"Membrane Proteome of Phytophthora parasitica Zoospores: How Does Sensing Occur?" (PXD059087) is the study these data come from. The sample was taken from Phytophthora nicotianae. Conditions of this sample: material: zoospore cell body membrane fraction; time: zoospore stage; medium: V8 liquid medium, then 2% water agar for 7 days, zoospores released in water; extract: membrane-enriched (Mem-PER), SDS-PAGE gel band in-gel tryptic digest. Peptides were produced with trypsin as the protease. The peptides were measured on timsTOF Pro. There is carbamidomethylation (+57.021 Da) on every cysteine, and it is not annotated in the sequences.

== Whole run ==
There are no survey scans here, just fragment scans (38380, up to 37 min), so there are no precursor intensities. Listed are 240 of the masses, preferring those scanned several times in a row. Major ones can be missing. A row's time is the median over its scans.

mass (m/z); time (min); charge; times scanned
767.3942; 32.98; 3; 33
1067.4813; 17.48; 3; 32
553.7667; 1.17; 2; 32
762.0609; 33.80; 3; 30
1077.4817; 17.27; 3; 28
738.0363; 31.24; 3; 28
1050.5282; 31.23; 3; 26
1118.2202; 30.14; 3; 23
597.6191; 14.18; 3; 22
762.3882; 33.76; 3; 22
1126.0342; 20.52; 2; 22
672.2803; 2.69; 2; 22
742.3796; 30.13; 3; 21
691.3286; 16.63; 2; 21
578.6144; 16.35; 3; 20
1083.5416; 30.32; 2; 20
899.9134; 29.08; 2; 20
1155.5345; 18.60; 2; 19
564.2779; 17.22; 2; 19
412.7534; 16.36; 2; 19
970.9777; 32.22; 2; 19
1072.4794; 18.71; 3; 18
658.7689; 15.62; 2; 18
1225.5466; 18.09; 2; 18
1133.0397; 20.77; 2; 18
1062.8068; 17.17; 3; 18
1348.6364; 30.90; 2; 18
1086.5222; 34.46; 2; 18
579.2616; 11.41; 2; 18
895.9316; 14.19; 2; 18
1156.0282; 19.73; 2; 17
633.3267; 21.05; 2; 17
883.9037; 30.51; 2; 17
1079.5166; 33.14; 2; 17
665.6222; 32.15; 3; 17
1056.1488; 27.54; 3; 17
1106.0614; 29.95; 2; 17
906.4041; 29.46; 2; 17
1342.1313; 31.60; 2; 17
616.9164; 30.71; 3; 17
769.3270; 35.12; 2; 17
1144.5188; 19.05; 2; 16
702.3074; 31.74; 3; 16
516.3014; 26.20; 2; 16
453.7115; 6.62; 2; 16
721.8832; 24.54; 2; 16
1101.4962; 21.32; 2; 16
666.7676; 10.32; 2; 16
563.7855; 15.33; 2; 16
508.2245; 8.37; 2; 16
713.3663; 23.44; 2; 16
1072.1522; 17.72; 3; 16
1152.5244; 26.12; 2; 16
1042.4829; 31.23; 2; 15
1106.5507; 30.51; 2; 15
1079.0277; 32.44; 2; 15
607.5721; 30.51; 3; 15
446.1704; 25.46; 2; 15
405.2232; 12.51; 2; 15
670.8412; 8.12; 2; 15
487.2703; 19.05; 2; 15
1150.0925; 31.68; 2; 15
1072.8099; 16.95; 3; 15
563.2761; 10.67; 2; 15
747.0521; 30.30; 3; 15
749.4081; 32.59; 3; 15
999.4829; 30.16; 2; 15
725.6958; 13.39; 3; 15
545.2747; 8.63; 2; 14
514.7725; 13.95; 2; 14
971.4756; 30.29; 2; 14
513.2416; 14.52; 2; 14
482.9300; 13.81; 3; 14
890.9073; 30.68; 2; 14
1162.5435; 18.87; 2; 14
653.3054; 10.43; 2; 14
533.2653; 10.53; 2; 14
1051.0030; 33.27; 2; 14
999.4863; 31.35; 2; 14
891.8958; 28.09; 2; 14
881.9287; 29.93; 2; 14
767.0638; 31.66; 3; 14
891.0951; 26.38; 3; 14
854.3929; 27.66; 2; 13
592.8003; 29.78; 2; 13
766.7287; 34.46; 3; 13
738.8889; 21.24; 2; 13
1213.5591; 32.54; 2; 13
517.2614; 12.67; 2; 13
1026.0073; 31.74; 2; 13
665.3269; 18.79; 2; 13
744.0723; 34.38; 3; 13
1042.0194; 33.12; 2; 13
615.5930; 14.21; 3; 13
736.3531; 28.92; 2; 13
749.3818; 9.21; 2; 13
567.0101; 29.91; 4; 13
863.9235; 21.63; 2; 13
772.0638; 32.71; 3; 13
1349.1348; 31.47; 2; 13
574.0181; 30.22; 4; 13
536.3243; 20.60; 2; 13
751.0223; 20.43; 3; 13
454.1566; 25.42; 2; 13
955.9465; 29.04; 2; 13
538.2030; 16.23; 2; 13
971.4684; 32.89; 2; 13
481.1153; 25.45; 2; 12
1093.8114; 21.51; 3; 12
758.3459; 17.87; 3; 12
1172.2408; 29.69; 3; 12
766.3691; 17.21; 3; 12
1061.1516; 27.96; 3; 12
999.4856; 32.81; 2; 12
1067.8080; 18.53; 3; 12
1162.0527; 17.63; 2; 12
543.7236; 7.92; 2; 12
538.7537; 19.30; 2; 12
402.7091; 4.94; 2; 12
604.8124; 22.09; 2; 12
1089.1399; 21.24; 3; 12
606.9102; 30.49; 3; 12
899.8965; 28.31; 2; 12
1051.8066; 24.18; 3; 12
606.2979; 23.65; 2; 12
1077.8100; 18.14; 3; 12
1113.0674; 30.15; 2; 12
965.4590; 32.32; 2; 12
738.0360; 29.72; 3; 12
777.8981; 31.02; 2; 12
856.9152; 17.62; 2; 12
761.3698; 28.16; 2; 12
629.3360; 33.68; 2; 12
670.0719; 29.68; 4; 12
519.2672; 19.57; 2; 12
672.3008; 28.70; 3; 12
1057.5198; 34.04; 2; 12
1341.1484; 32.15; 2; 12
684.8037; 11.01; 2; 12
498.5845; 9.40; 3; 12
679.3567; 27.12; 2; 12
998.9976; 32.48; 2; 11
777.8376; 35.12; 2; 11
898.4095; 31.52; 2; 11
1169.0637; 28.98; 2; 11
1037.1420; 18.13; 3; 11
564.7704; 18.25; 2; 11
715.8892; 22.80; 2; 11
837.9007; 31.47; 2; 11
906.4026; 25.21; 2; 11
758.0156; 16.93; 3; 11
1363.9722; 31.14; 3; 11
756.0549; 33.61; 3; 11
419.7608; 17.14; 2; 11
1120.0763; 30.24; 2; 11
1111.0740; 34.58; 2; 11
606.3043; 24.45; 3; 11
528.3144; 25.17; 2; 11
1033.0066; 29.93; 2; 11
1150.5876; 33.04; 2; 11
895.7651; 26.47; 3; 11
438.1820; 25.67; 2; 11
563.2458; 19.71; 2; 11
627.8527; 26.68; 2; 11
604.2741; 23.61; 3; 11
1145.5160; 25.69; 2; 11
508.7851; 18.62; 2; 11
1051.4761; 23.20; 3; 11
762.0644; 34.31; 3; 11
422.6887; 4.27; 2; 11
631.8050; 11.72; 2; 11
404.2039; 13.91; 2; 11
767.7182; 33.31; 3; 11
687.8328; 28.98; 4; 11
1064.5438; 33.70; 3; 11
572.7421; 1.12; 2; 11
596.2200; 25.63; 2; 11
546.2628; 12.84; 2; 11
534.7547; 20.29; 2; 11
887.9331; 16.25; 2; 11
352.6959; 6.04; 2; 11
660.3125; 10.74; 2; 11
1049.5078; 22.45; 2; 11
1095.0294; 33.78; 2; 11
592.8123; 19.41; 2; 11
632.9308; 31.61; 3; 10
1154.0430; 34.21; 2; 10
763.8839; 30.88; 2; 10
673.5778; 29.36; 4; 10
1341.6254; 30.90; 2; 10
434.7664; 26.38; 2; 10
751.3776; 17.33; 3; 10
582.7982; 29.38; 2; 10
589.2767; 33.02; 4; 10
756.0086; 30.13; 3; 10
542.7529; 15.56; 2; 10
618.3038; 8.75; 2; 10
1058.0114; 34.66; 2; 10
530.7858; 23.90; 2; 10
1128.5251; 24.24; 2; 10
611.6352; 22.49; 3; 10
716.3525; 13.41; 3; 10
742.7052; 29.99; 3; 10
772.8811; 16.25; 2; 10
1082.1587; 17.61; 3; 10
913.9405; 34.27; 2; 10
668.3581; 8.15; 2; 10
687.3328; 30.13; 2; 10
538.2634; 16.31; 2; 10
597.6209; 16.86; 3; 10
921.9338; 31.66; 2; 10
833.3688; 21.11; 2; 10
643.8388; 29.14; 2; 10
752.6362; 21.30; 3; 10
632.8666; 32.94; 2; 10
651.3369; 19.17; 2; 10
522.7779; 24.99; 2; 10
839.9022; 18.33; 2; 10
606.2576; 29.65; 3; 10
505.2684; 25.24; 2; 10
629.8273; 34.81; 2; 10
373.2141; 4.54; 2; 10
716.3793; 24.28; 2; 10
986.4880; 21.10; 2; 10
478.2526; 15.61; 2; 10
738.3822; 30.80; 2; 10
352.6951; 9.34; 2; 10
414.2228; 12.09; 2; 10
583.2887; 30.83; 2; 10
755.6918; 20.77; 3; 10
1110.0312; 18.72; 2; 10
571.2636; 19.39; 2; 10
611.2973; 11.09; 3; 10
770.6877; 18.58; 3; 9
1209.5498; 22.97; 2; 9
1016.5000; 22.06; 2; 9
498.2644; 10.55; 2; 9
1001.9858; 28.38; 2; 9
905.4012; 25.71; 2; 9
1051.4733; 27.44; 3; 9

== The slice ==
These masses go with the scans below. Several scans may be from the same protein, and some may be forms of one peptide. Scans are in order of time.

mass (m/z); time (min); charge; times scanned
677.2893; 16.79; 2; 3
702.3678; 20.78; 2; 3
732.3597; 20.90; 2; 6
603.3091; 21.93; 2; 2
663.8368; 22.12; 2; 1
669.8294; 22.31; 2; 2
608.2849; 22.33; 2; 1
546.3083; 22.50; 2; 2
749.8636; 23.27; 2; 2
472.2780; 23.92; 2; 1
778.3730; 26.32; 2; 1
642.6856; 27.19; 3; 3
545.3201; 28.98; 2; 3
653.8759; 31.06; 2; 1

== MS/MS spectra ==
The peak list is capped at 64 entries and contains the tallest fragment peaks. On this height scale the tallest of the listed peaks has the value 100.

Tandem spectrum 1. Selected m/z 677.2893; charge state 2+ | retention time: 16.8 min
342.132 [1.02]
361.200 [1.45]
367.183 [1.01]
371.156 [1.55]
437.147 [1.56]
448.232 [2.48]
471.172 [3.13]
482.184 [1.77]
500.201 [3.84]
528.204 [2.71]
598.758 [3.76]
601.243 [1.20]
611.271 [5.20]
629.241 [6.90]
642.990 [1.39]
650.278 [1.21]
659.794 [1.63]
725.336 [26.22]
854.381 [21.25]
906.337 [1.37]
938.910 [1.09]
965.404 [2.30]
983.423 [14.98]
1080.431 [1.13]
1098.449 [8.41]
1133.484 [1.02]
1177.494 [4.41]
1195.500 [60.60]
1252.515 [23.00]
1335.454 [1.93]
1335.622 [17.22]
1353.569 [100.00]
Proposed peptide: TGPDEEGGYSWR (0.99)
Peak identities: int(PDE) at 342.132, y2+ at 361.200, b4+ at 371.156, y3+ at 448.232, int(PDEE) at 471.172, b5-H2O+ at 482.184, b5+ at 500.201, a6+ at 601.243, b6+ at 629.241, y6+ at 725.336, y7+ at 854.381, b9+ at 906.337, y8-H2O+ at 965.404, y8+ at 983.423, y9-H2O+ at 1080.431, y9+ at 1098.449, y10-H2O+ at 1177.494, y10+ at 1195.500, y11+ at 1252.515, p+ at 1353.569

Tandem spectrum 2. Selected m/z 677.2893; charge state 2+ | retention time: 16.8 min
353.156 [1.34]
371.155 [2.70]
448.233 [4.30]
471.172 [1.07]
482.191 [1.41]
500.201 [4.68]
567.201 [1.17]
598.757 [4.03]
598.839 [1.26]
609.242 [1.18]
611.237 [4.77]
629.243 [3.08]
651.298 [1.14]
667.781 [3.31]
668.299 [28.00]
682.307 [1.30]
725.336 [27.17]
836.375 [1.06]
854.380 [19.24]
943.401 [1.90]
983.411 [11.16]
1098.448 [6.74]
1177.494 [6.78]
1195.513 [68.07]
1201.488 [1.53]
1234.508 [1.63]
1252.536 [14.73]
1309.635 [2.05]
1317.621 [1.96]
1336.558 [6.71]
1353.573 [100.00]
The same precursor as scan 1 and at about the same time. Shared peaks include that scan's b6+, y3+, y6+, y7+, y8+, y9+, y10+ and y11+.
Proposed peptide: TGPDEEGGYSWR (0.99)
Peak identities: b4+ at 371.155, y3+ at 448.233, int(PDEE) at 471.172, b5-H2O+ at 482.191, b5+ at 500.201, b6-H2O+ at 611.237, b6+ at 629.243, y5-NH3+ at 651.298, y6+ at 725.336, y7-H2O+ at 836.375, y7+ at 854.380, y8+ at 983.411, y9+ at 1098.448, y10-H2O+ at 1177.494, y10+ at 1195.513, y11-H2O+ at 1234.508, y11+ at 1252.536, p+ at 1353.573

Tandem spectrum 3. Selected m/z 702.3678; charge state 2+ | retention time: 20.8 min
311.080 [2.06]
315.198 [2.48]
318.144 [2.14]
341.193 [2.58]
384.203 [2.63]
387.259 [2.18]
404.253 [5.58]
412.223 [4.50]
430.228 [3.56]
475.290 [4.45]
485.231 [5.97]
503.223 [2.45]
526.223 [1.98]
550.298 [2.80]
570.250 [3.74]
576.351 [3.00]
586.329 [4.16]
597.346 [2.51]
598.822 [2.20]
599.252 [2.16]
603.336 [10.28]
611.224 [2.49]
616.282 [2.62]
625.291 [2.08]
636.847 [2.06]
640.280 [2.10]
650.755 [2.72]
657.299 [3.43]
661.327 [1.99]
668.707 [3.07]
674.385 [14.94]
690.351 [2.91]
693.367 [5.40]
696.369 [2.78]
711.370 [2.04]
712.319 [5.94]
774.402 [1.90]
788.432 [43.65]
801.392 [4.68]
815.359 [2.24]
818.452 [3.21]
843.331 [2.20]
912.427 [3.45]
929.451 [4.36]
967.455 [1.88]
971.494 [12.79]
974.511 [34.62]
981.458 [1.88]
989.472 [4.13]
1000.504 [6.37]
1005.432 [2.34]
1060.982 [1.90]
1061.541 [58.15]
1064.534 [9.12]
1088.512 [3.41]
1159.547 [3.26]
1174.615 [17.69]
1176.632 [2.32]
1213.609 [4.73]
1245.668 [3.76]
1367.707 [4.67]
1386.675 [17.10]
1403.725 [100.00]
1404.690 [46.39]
Proposed peptide: TGAISWNAQASAVK (0.99)
Peak identities: y4+ at 404.253, b5-H2O+ at 412.223, b5+ at 430.228, y5+ at 475.290, y6-NH3+ at 586.329, y7+ at 674.385, p-H2O++ at 693.367, y8+ at 788.432, b8+ at 801.392, b9-NH3+ at 912.427, b9+ at 929.451, y9+ at 974.511, b10+ at 1000.504, y10+ at 1061.541, y11+ at 1174.615, y12+ at 1245.668, p+ at 1403.725

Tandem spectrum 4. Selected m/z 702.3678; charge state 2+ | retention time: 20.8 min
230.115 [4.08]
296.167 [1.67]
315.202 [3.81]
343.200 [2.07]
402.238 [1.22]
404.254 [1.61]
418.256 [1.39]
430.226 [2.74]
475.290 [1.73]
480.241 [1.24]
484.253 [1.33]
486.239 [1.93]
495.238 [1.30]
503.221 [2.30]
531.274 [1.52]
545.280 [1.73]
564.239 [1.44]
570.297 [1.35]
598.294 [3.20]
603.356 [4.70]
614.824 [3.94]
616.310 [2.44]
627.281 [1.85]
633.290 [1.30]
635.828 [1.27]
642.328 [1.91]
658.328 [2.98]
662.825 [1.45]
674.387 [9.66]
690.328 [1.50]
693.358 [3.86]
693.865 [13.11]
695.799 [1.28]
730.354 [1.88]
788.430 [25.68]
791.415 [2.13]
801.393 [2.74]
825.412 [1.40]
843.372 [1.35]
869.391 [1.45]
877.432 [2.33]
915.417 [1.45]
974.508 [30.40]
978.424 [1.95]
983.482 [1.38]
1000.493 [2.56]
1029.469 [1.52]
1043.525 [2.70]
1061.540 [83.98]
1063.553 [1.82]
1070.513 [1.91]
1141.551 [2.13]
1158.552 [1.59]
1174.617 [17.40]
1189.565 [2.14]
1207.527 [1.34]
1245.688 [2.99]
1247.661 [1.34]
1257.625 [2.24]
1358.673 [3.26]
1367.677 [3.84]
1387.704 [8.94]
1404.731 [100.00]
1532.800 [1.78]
Same precursor as scan 3 and at about the same time. Recurring here: scan 3's b10+, y4+, y5+, y7+, y8+, y9+, y10+ and y11+.
Proposed peptide: TGAISWNAQASAVK (0.99)
Peak identities: b3+ at 230.115, a4+ at 315.202, b4+ at 343.200, a5+ at 402.238, y4+ at 404.254, b5+ at 430.226, y5+ at 475.290, y10++ at 531.274, b6-H2O+ at 598.294, y6+ at 603.356, y12-NH3++ at 614.824, b6+ at 616.310, y7+ at 674.387, p-H2O++ at 693.358, p-NH3++ at 693.865, b7+ at 730.354, y8+ at 788.430, b8+ at 801.393, y9+ at 974.508, b10+ at 1000.493, y10-H2O+ at 1043.525, y10+ at 1061.540, b12+ at 1158.552, y11+ at 1174.617, b13+ at 1257.625

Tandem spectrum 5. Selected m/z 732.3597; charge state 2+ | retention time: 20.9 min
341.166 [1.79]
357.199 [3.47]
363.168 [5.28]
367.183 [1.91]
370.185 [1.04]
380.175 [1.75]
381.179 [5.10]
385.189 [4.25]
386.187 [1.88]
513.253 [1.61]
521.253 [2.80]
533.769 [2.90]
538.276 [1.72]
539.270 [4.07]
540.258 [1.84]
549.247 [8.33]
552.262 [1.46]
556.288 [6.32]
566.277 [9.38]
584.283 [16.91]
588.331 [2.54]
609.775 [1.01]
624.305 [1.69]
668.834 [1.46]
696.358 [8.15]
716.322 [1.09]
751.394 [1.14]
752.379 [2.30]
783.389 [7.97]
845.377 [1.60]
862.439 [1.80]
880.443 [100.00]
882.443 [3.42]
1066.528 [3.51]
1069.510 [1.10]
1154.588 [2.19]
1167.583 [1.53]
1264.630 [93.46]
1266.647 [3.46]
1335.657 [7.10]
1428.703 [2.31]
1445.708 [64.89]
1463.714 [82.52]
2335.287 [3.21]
Proposed peptide: unidentified

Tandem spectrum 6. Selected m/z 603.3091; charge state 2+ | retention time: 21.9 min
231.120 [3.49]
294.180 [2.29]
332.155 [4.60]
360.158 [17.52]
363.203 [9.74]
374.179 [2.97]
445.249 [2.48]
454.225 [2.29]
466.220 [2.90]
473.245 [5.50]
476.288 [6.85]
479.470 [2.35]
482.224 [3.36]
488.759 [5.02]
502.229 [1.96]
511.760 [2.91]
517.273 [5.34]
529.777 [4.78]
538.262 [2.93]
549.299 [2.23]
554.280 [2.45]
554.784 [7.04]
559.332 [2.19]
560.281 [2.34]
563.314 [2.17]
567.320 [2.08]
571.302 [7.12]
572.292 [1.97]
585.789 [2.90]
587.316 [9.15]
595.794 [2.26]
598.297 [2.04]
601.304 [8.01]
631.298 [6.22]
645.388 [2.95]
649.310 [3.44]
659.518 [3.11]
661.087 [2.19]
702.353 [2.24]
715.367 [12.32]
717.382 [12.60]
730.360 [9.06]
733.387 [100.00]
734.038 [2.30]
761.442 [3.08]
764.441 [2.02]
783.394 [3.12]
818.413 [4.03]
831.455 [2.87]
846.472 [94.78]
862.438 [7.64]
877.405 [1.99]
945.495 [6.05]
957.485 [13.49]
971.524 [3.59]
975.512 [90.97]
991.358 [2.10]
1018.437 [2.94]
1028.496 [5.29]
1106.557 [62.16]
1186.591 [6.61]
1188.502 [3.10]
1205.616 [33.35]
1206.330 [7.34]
Proposed peptide: VMEIQEISTR (0.99)
Peak identities: b2+ at 231.120, b3+ at 360.158, y3+ at 363.203, int(MEI) at 374.179, a4+ at 445.249, b4+ at 473.245, y4+ at 476.288, y5-H2O+ at 587.316, b5+ at 601.304, y6-H2O+ at 715.367, y6+ at 733.387, y7+ at 846.472, y8+ at 975.512, y9+ at 1106.557

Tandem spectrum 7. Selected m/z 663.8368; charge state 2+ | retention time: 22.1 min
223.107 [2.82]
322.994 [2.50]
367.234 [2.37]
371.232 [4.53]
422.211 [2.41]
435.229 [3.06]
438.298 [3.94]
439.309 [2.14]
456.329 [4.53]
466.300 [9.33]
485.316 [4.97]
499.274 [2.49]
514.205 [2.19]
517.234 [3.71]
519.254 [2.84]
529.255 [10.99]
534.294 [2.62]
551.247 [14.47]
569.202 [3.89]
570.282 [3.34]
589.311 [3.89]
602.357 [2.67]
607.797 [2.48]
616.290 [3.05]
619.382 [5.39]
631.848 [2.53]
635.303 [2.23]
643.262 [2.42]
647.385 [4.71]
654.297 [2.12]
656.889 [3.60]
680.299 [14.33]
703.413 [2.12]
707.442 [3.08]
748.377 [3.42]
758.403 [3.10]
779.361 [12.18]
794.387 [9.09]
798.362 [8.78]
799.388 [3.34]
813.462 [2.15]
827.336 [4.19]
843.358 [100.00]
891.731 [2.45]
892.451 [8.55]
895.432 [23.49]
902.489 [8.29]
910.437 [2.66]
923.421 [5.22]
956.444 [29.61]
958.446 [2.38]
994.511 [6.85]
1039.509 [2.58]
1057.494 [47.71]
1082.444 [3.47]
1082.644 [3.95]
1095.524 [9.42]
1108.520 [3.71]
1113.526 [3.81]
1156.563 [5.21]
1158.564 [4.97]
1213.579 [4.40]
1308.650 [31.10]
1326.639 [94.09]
Proposed peptide: LGVTLYEEM[Oxidation]QK (0.99)
Peak identities: b4+ at 371.232, y3+ at 422.211, b5-H2O+ at 466.300, y8++ at 529.255, y4+ at 551.247, y9-NH3++ at 570.282, a6+ at 619.382, b6+ at 647.385, y5+ at 680.299, b7-H2O+ at 758.403, y6-CH4SO+ at 779.361, y6+ at 843.358, y7-CH4SO+ at 892.451, y7+ at 956.444, y8+ at 1057.494, y9+ at 1156.563, y10+ at 1213.579

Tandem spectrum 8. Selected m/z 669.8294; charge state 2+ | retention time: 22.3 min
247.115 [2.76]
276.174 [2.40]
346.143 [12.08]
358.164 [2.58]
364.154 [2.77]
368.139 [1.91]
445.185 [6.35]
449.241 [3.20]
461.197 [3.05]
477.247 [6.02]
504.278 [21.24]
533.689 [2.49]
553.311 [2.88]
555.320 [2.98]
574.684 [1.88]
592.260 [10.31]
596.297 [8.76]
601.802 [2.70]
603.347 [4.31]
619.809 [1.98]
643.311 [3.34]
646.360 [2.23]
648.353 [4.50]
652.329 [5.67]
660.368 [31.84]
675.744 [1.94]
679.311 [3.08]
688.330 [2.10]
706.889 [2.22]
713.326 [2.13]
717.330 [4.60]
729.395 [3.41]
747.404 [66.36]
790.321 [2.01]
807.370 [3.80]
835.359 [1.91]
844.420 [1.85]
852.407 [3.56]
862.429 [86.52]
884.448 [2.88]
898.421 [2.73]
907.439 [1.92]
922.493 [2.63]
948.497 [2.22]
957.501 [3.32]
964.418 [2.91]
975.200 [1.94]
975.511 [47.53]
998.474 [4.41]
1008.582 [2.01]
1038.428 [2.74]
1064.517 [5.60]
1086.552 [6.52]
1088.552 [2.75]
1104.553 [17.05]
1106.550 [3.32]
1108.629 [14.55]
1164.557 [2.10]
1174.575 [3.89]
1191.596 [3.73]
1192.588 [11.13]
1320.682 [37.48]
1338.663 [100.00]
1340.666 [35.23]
Proposed peptide: FSELDSGVEVTR (0.99)
Peak identities: b3-H2O+ at 346.143, int(ELD) at 358.164, b3+ at 364.154, y4+ at 504.278, b5+ at 592.260, y11++ at 596.297, y5+ at 603.347, y6+ at 660.368, y7-H2O+ at 729.395, y7+ at 747.404, y8-H2O+ at 844.420, y8+ at 862.429, y9-H2O+ at 957.501, b9+ at 964.418, y9+ at 975.511, y10-H2O+ at 1086.552, y10+ at 1104.553, y11+ at 1191.596, p+ at 1338.663

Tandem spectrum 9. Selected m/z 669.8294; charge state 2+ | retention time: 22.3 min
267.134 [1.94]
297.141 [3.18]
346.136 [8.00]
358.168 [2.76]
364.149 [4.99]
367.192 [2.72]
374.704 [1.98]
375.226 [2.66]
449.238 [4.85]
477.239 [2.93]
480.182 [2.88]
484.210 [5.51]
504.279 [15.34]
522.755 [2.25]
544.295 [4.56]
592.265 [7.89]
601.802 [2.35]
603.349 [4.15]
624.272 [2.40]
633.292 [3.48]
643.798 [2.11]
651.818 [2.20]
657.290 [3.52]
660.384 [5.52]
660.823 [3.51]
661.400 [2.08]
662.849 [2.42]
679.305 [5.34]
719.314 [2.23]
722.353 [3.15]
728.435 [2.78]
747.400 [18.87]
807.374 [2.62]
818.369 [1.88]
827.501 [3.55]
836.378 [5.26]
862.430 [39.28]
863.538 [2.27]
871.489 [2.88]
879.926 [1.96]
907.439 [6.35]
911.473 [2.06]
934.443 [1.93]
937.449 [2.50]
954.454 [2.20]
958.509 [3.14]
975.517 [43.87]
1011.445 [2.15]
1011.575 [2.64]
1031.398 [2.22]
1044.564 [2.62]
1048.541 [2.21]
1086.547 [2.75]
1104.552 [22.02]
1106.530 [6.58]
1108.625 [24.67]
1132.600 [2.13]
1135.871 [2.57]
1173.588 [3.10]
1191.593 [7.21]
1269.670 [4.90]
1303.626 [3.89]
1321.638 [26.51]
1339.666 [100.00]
Same precursor as scan 8 and at about the same time. Recurring here: scan 8's b5+, y4+, y5+, y7+, y8+, y9+, y10+ and y11+.
Proposed peptide: FSELDSGVEVTR (0.99)
Peak identities: b3-H2O+ at 346.136, b3+ at 364.149, a4+ at 449.238, b4+ at 477.239, y4+ at 504.279, b5+ at 592.265, y5+ at 603.349, p-H2O++ at 660.823, b6+ at 679.305, y7+ at 747.400, y8+ at 862.430, y9+ at 975.517, y10-H2O+ at 1086.547, y10+ at 1104.552, y11-H2O+ at 1173.588, y11+ at 1191.593

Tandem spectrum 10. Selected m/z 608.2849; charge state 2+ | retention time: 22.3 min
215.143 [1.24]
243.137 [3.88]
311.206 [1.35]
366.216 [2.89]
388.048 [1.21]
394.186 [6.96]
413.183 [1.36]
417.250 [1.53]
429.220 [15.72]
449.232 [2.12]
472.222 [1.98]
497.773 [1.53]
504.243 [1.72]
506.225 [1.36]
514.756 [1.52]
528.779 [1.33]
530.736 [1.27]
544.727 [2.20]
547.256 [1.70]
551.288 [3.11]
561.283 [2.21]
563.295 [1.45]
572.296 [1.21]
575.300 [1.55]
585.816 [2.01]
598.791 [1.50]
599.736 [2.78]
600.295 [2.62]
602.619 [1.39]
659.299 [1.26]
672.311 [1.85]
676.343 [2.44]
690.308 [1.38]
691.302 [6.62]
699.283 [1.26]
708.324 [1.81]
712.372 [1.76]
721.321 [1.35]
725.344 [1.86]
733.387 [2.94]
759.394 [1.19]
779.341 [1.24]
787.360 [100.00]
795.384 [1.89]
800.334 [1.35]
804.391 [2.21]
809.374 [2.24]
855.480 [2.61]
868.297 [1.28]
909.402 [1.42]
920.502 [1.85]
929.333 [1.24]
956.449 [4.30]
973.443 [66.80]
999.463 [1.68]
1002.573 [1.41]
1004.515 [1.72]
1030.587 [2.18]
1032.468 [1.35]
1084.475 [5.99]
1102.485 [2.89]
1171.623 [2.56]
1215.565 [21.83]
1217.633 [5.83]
Proposed peptide: IEWPEDAAER (0.90)
Peak identities: a2+ at 215.143, b2+ at 243.137, y7++ at 394.186, int(EWP) at 413.183, b3+ at 429.220, y6+ at 690.308, y7+ at 787.360, y8+ at 973.443, y9-H2O+ at 1084.475, y9+ at 1102.485, p+ at 1215.565

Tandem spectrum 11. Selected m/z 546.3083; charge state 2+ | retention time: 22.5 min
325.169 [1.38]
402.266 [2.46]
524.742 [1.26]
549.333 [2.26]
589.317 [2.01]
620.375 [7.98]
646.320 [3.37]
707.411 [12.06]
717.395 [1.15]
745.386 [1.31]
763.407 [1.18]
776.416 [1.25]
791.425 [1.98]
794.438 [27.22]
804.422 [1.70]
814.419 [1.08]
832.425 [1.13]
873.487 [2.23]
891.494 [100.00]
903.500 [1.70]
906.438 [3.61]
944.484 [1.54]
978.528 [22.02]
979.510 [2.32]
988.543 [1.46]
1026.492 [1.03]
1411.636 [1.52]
Proposed peptide: ISPSSAFVGVK (0.99)
Peak identities: y4+ at 402.266, y5+ at 549.333, y6+ at 620.375, y7+ at 707.411, y8-H2O+ at 776.416, y8+ at 794.438, y9-H2O+ at 873.487, y9+ at 891.494, y10+ at 978.528

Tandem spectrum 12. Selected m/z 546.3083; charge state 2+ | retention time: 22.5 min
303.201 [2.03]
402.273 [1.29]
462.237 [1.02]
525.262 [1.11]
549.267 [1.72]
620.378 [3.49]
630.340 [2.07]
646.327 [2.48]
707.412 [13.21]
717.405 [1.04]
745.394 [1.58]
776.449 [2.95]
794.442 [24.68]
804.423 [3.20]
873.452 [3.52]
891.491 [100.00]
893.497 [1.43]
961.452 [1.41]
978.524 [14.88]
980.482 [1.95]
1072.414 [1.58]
Same precursor as scan 11 and at about the same time. The peaks in common include that scan's y4+, y6+, y7+, y8+, y9+ and y10+.
Proposed peptide: ISPSSAFVGVK (0.99)
Peak identities: y3+ at 303.201, y4+ at 402.273, b6-H2O+ at 525.262, y6+ at 620.378, y7+ at 707.412, y8+ at 794.442, y9+ at 891.491, y10+ at 978.524

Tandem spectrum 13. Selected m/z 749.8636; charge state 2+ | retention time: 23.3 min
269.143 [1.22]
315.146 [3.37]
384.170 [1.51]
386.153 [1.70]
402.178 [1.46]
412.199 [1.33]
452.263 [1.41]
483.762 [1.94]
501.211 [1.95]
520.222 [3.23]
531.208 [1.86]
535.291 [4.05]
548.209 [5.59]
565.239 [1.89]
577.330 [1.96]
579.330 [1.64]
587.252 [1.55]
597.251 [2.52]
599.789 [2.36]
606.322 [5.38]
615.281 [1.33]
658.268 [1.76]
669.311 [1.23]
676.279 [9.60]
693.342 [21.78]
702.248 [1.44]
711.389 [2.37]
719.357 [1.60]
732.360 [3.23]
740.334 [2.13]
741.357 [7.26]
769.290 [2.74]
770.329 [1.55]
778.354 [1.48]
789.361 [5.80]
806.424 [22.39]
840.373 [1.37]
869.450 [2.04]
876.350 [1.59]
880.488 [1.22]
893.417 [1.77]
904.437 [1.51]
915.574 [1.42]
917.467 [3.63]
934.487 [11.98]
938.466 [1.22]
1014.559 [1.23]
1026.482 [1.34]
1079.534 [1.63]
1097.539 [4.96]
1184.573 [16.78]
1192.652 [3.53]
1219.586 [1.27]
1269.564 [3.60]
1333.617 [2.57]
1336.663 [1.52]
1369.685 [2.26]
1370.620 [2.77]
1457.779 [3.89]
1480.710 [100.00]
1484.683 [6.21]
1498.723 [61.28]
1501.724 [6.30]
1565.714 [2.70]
Proposed peptide: QWSYQLSATTADK (0.99)
Peak identities: b2+ at 315.146, b3-H2O+ at 384.170, b3+ at 402.178, b4-NH3+ at 548.209, b4+ at 565.239, b5-NH3+ at 676.279, y7+ at 693.342, p-NH3++ at 741.357, b6-NH3+ at 789.361, y8+ at 806.424, b7+ at 893.417, y9-NH3+ at 917.467, y9+ at 934.487, y10-H2O+ at 1079.534, y10+ at 1097.539, y11+ at 1184.573, b11-H2O+ at 1219.586, p+ at 1498.723

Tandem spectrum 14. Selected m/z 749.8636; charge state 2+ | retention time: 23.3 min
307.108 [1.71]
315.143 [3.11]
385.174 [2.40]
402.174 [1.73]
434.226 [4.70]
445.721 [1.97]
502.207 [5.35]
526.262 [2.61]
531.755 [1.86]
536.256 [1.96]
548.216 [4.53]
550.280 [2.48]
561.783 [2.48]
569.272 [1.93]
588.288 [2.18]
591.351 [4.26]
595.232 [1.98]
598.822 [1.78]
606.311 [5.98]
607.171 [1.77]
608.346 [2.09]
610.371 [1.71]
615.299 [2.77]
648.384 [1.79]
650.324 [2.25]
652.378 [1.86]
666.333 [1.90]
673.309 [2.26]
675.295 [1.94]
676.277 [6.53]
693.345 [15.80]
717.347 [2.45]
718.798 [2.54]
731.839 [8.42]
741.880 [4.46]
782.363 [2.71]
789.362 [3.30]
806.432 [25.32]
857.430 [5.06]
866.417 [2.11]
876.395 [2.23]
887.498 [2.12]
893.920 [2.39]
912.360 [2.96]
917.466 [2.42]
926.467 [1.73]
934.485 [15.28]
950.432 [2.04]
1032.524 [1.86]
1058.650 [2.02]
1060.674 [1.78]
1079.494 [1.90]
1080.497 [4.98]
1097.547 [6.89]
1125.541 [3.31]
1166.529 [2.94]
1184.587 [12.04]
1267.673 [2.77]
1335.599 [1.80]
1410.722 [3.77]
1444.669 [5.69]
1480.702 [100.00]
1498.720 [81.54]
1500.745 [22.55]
The same precursor as scan 13 and at about the same time. Shared peaks include scan 13's b2+, b3+, y7+, y8+, y9+, y10+ and y11+.
Proposed peptide: QWSYQLSATTADK (0.99)
Peak identities: b2+ at 315.143, b3+ at 402.174, y4+ at 434.226, b4-NH3+ at 548.216, y6-H2O+ at 588.288, y6+ at 606.311, b5-H2O+ at 675.295, b5-NH3+ at 676.277, y7+ at 693.345, b6-NH3+ at 789.362, y8+ at 806.432, b7-NH3+ at 876.395, y9-NH3+ at 917.466, y9+ at 934.485, y10+ at 1097.547, b10+ at 1166.529, y11+ at 1184.587, b12-NH3+ at 1335.599, p+ at 1498.720

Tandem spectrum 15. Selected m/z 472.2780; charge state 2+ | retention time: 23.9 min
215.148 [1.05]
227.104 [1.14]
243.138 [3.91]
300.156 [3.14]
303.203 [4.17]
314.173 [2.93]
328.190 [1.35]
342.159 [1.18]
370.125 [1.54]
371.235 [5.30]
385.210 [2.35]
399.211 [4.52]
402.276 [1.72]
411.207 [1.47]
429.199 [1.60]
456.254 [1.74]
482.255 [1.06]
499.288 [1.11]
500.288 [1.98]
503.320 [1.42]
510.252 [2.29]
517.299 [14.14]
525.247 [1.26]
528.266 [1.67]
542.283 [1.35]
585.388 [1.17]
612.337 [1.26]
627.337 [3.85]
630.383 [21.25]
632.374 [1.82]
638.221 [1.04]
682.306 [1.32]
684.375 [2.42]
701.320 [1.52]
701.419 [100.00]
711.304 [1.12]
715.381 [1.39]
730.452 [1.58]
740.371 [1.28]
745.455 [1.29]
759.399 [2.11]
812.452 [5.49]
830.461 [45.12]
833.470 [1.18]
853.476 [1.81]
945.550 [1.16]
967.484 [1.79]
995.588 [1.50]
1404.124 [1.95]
Proposed peptide: LEALDVVGK (0.99)
Peak identities: b2+ at 243.138, int(ALD) at 300.156, y3+ at 303.203, b3+ at 314.173, int(LDV) at 328.190, y4+ at 402.276, int(EALD) at 429.199, y5-H2O+ at 499.288, y5+ at 517.299, b5+ at 542.283, y6+ at 630.383, y7+ at 701.419, y8-H2O+ at 812.452, y8+ at 830.461

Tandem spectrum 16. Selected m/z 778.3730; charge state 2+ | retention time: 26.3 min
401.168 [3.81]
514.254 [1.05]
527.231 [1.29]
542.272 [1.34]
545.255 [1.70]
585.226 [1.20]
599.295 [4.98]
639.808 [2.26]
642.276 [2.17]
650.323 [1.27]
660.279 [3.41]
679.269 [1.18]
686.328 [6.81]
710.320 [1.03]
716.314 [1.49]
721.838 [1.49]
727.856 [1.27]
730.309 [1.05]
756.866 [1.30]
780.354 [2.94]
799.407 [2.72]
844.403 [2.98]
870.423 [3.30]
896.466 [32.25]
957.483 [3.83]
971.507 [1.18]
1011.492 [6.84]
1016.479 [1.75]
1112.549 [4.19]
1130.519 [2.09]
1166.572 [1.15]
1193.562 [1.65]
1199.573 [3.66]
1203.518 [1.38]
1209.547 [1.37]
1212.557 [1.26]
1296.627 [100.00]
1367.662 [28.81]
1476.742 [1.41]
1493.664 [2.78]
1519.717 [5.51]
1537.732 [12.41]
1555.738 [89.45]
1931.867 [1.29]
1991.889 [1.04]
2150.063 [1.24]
Proposed peptide: TSAPSTDPISGGYFR (0.99)
Peak identities: int(PSTD) at 401.168, y4+ at 542.272, b6+ at 545.255, y5+ at 599.295, y12-H2O++ at 639.808, b7-H2O+ at 642.276, b7+ at 660.279, y6+ at 686.328, y14++ at 727.856, y7+ at 799.407, b9+ at 870.423, y8+ at 896.466, y9+ at 1011.492, y10+ at 1112.549, y11+ at 1199.573, y12+ at 1296.627, y13+ at 1367.662, p+ at 1555.738

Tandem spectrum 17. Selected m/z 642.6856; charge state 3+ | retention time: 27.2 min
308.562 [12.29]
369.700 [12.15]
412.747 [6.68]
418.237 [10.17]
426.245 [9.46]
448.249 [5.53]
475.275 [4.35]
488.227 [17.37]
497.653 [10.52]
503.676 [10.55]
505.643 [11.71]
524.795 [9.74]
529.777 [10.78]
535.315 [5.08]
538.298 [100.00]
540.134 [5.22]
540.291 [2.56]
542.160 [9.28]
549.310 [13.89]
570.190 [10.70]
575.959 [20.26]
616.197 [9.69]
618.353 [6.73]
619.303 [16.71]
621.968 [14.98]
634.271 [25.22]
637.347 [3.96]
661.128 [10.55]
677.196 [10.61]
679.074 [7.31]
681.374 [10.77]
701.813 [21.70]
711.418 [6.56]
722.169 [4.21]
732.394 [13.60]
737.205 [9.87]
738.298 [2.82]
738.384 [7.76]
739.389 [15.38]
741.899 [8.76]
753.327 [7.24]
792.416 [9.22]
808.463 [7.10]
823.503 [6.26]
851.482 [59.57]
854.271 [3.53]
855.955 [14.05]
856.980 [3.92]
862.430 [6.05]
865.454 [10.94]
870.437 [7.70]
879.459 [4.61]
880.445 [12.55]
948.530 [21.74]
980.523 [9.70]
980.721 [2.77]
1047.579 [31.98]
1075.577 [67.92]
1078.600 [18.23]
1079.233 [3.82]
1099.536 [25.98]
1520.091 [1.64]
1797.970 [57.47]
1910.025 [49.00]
Proposed peptide: KGGSTHLGLPVFNTVAEAK (0.99)
Peak identities: b8++ at 369.700, y4+ at 418.237, b9++ at 426.245, y10-NH3++ at 529.777, y10++ at 538.298, y6+ at 618.353, b7+ at 681.374, y7+ at 732.394, b8+ at 738.384, b9+ at 851.482, y8-NH3+ at 862.430, y8+ at 879.459, b10+ at 948.530, y10+ at 1075.577, y18+ at 1797.970

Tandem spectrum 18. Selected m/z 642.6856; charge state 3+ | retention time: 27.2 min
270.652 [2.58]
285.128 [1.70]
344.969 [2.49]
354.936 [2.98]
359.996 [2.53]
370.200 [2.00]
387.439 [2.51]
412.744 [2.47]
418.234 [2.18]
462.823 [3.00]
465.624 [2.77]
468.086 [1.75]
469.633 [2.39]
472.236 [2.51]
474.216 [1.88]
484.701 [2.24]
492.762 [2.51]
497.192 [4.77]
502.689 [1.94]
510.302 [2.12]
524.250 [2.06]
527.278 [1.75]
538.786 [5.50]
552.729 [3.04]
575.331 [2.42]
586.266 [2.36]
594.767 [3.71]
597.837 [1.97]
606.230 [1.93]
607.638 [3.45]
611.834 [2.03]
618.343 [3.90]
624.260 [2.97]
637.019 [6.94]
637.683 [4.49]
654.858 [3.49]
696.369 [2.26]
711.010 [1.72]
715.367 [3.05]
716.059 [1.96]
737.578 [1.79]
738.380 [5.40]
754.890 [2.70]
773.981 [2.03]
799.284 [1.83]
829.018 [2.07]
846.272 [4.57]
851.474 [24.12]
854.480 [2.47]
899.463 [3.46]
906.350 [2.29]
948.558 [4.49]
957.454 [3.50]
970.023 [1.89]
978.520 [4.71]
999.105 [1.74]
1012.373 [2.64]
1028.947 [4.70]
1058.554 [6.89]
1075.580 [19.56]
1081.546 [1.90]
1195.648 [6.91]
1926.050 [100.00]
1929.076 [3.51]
Same precursor as scan 17 and at about the same time. Shared peaks include scan 17's b8+, b9+, y4+, y6+ and y10+.
Proposed peptide: KGGSTHLGLPVFNTVAEAK (0.90)
Peak identities: y4+ at 418.234, b12++ at 597.837, y6+ at 618.343, p-NH3+++ at 637.019, b13++ at 654.858, b14-H2O++ at 696.369, y7-NH3+ at 715.367, b8+ at 738.380, b9+ at 851.474, y18++ at 899.463, y9+ at 978.520, y10-NH3+ at 1058.554, y10+ at 1075.580, p+ at 1926.050

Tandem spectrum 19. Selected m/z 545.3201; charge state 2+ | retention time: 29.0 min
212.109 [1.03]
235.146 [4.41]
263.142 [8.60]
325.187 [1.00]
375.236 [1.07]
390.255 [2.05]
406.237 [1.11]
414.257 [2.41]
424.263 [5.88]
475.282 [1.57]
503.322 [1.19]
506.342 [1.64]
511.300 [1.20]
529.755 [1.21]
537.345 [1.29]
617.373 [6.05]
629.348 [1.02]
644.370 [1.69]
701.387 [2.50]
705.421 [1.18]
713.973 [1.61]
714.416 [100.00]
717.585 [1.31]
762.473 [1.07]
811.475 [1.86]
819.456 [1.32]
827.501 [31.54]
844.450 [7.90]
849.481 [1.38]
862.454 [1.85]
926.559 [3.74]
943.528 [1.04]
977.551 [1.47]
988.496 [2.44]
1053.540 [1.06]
Proposed peptide: YVIPNLVSGK (0.99)
Peak identities: a2+ at 235.146, b2+ at 263.142, int(IPN) at 325.187, y8++ at 414.257, y5+ at 503.322, y6+ at 617.373, y7+ at 714.416, y8+ at 827.501, y9+ at 926.559, b9+ at 943.528

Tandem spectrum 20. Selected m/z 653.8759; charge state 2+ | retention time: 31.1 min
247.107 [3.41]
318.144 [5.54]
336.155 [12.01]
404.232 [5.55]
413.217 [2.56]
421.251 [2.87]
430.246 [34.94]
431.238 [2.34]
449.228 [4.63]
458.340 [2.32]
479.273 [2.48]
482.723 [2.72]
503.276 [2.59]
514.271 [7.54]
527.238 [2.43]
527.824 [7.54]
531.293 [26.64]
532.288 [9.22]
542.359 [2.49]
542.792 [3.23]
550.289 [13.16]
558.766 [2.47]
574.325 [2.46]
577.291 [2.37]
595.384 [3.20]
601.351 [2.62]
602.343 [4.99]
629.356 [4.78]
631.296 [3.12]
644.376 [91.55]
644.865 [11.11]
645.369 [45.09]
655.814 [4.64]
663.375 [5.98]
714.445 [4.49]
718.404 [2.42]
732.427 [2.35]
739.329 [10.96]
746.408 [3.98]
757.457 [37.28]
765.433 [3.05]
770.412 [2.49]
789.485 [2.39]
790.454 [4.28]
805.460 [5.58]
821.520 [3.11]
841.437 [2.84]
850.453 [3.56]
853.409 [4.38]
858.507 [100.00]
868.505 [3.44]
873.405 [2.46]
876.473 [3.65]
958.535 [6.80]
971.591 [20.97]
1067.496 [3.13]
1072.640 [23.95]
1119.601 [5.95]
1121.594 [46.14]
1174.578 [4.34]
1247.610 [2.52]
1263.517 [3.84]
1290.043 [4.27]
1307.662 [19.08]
Proposed peptide: AYTITLLTPGTR (0.99)
Peak identities: b3-H2O+ at 318.144, b3+ at 336.155, y4-NH3+ at 413.217, y4+ at 430.246, y5-NH3+ at 514.271, y10-H2O++ at 527.824, y5+ at 531.293, b5+ at 550.289, y6+ at 644.376, p-H2O++ at 644.865, p-NH3++ at 645.369, b6+ at 663.375, y7+ at 757.457, y8+ at 858.507, y9+ at 971.591, y10+ at 1072.640

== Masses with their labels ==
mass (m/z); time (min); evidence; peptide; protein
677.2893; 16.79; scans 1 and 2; TGPDEEGGYSWR; Titin (A0A0W8D4M7)
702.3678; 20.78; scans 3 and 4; TGAISWNAQASAVK; Titin (A0A0W8D4M7)
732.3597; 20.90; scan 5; unknown; -
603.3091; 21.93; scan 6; VMEIQEISTR; Titin (A0A0W8D4M7)
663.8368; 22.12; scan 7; LGVTLYEEM[Oxidation]QK; Succinate--CoA ligase [ADP-forming] subunit alpha, mitochondrial (W2J410)
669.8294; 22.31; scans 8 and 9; FSELDSGVEVTR; Titin (A0A0W8D4M7)
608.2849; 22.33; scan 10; IEWPEDAAER; Galactonolactone dehydrogenase (W2NLF3)
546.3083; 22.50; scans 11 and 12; ISPSSAFVGVK; Titin (A0A0W8D4M7)
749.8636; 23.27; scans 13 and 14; QWSYQLSATTADK; Titin (A0A0W8D4M7)
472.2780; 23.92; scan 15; LEALDVVGK; Titin (A0A0W8D4M7)
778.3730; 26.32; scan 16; TSAPSTDPISGGYFR; Titin (A0A0W8D4M7)
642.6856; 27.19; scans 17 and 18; KGGSTHLGLPVFNTVAEAK; Succinate--CoA ligase [ADP-forming] subunit alpha, mitochondrial (W2J410)
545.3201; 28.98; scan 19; YVIPNLVSGK; Titin (A0A0W8D4M7)
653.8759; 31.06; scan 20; AYTITLLTPGTR; Titin (A0A0W8D4M7)

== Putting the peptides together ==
- Scans 1, 2, 3, 4, 6, 8, 9, 11, 12, 13, 14, 15, 16, 19 and 20: 10 peptides of Titin (AM587_10015213, A0A0W8D4M7). These scans cover residues 4969-4978, 5053-5066, 5485-5493, 5499-5510, 6211-6220, 6248-6260, 6646-6656, 6837-6851, 6915-6926 and 7197-7208 of its 7383 residues.
- Scans 7, 17 and 18: 2 peptides of Succinate--CoA ligase [ADP-forming] subunit alpha, mitochondrial (AM587_10008756, W2J410). These scans cover residues 66-84 and 306-316 of its 318 residues.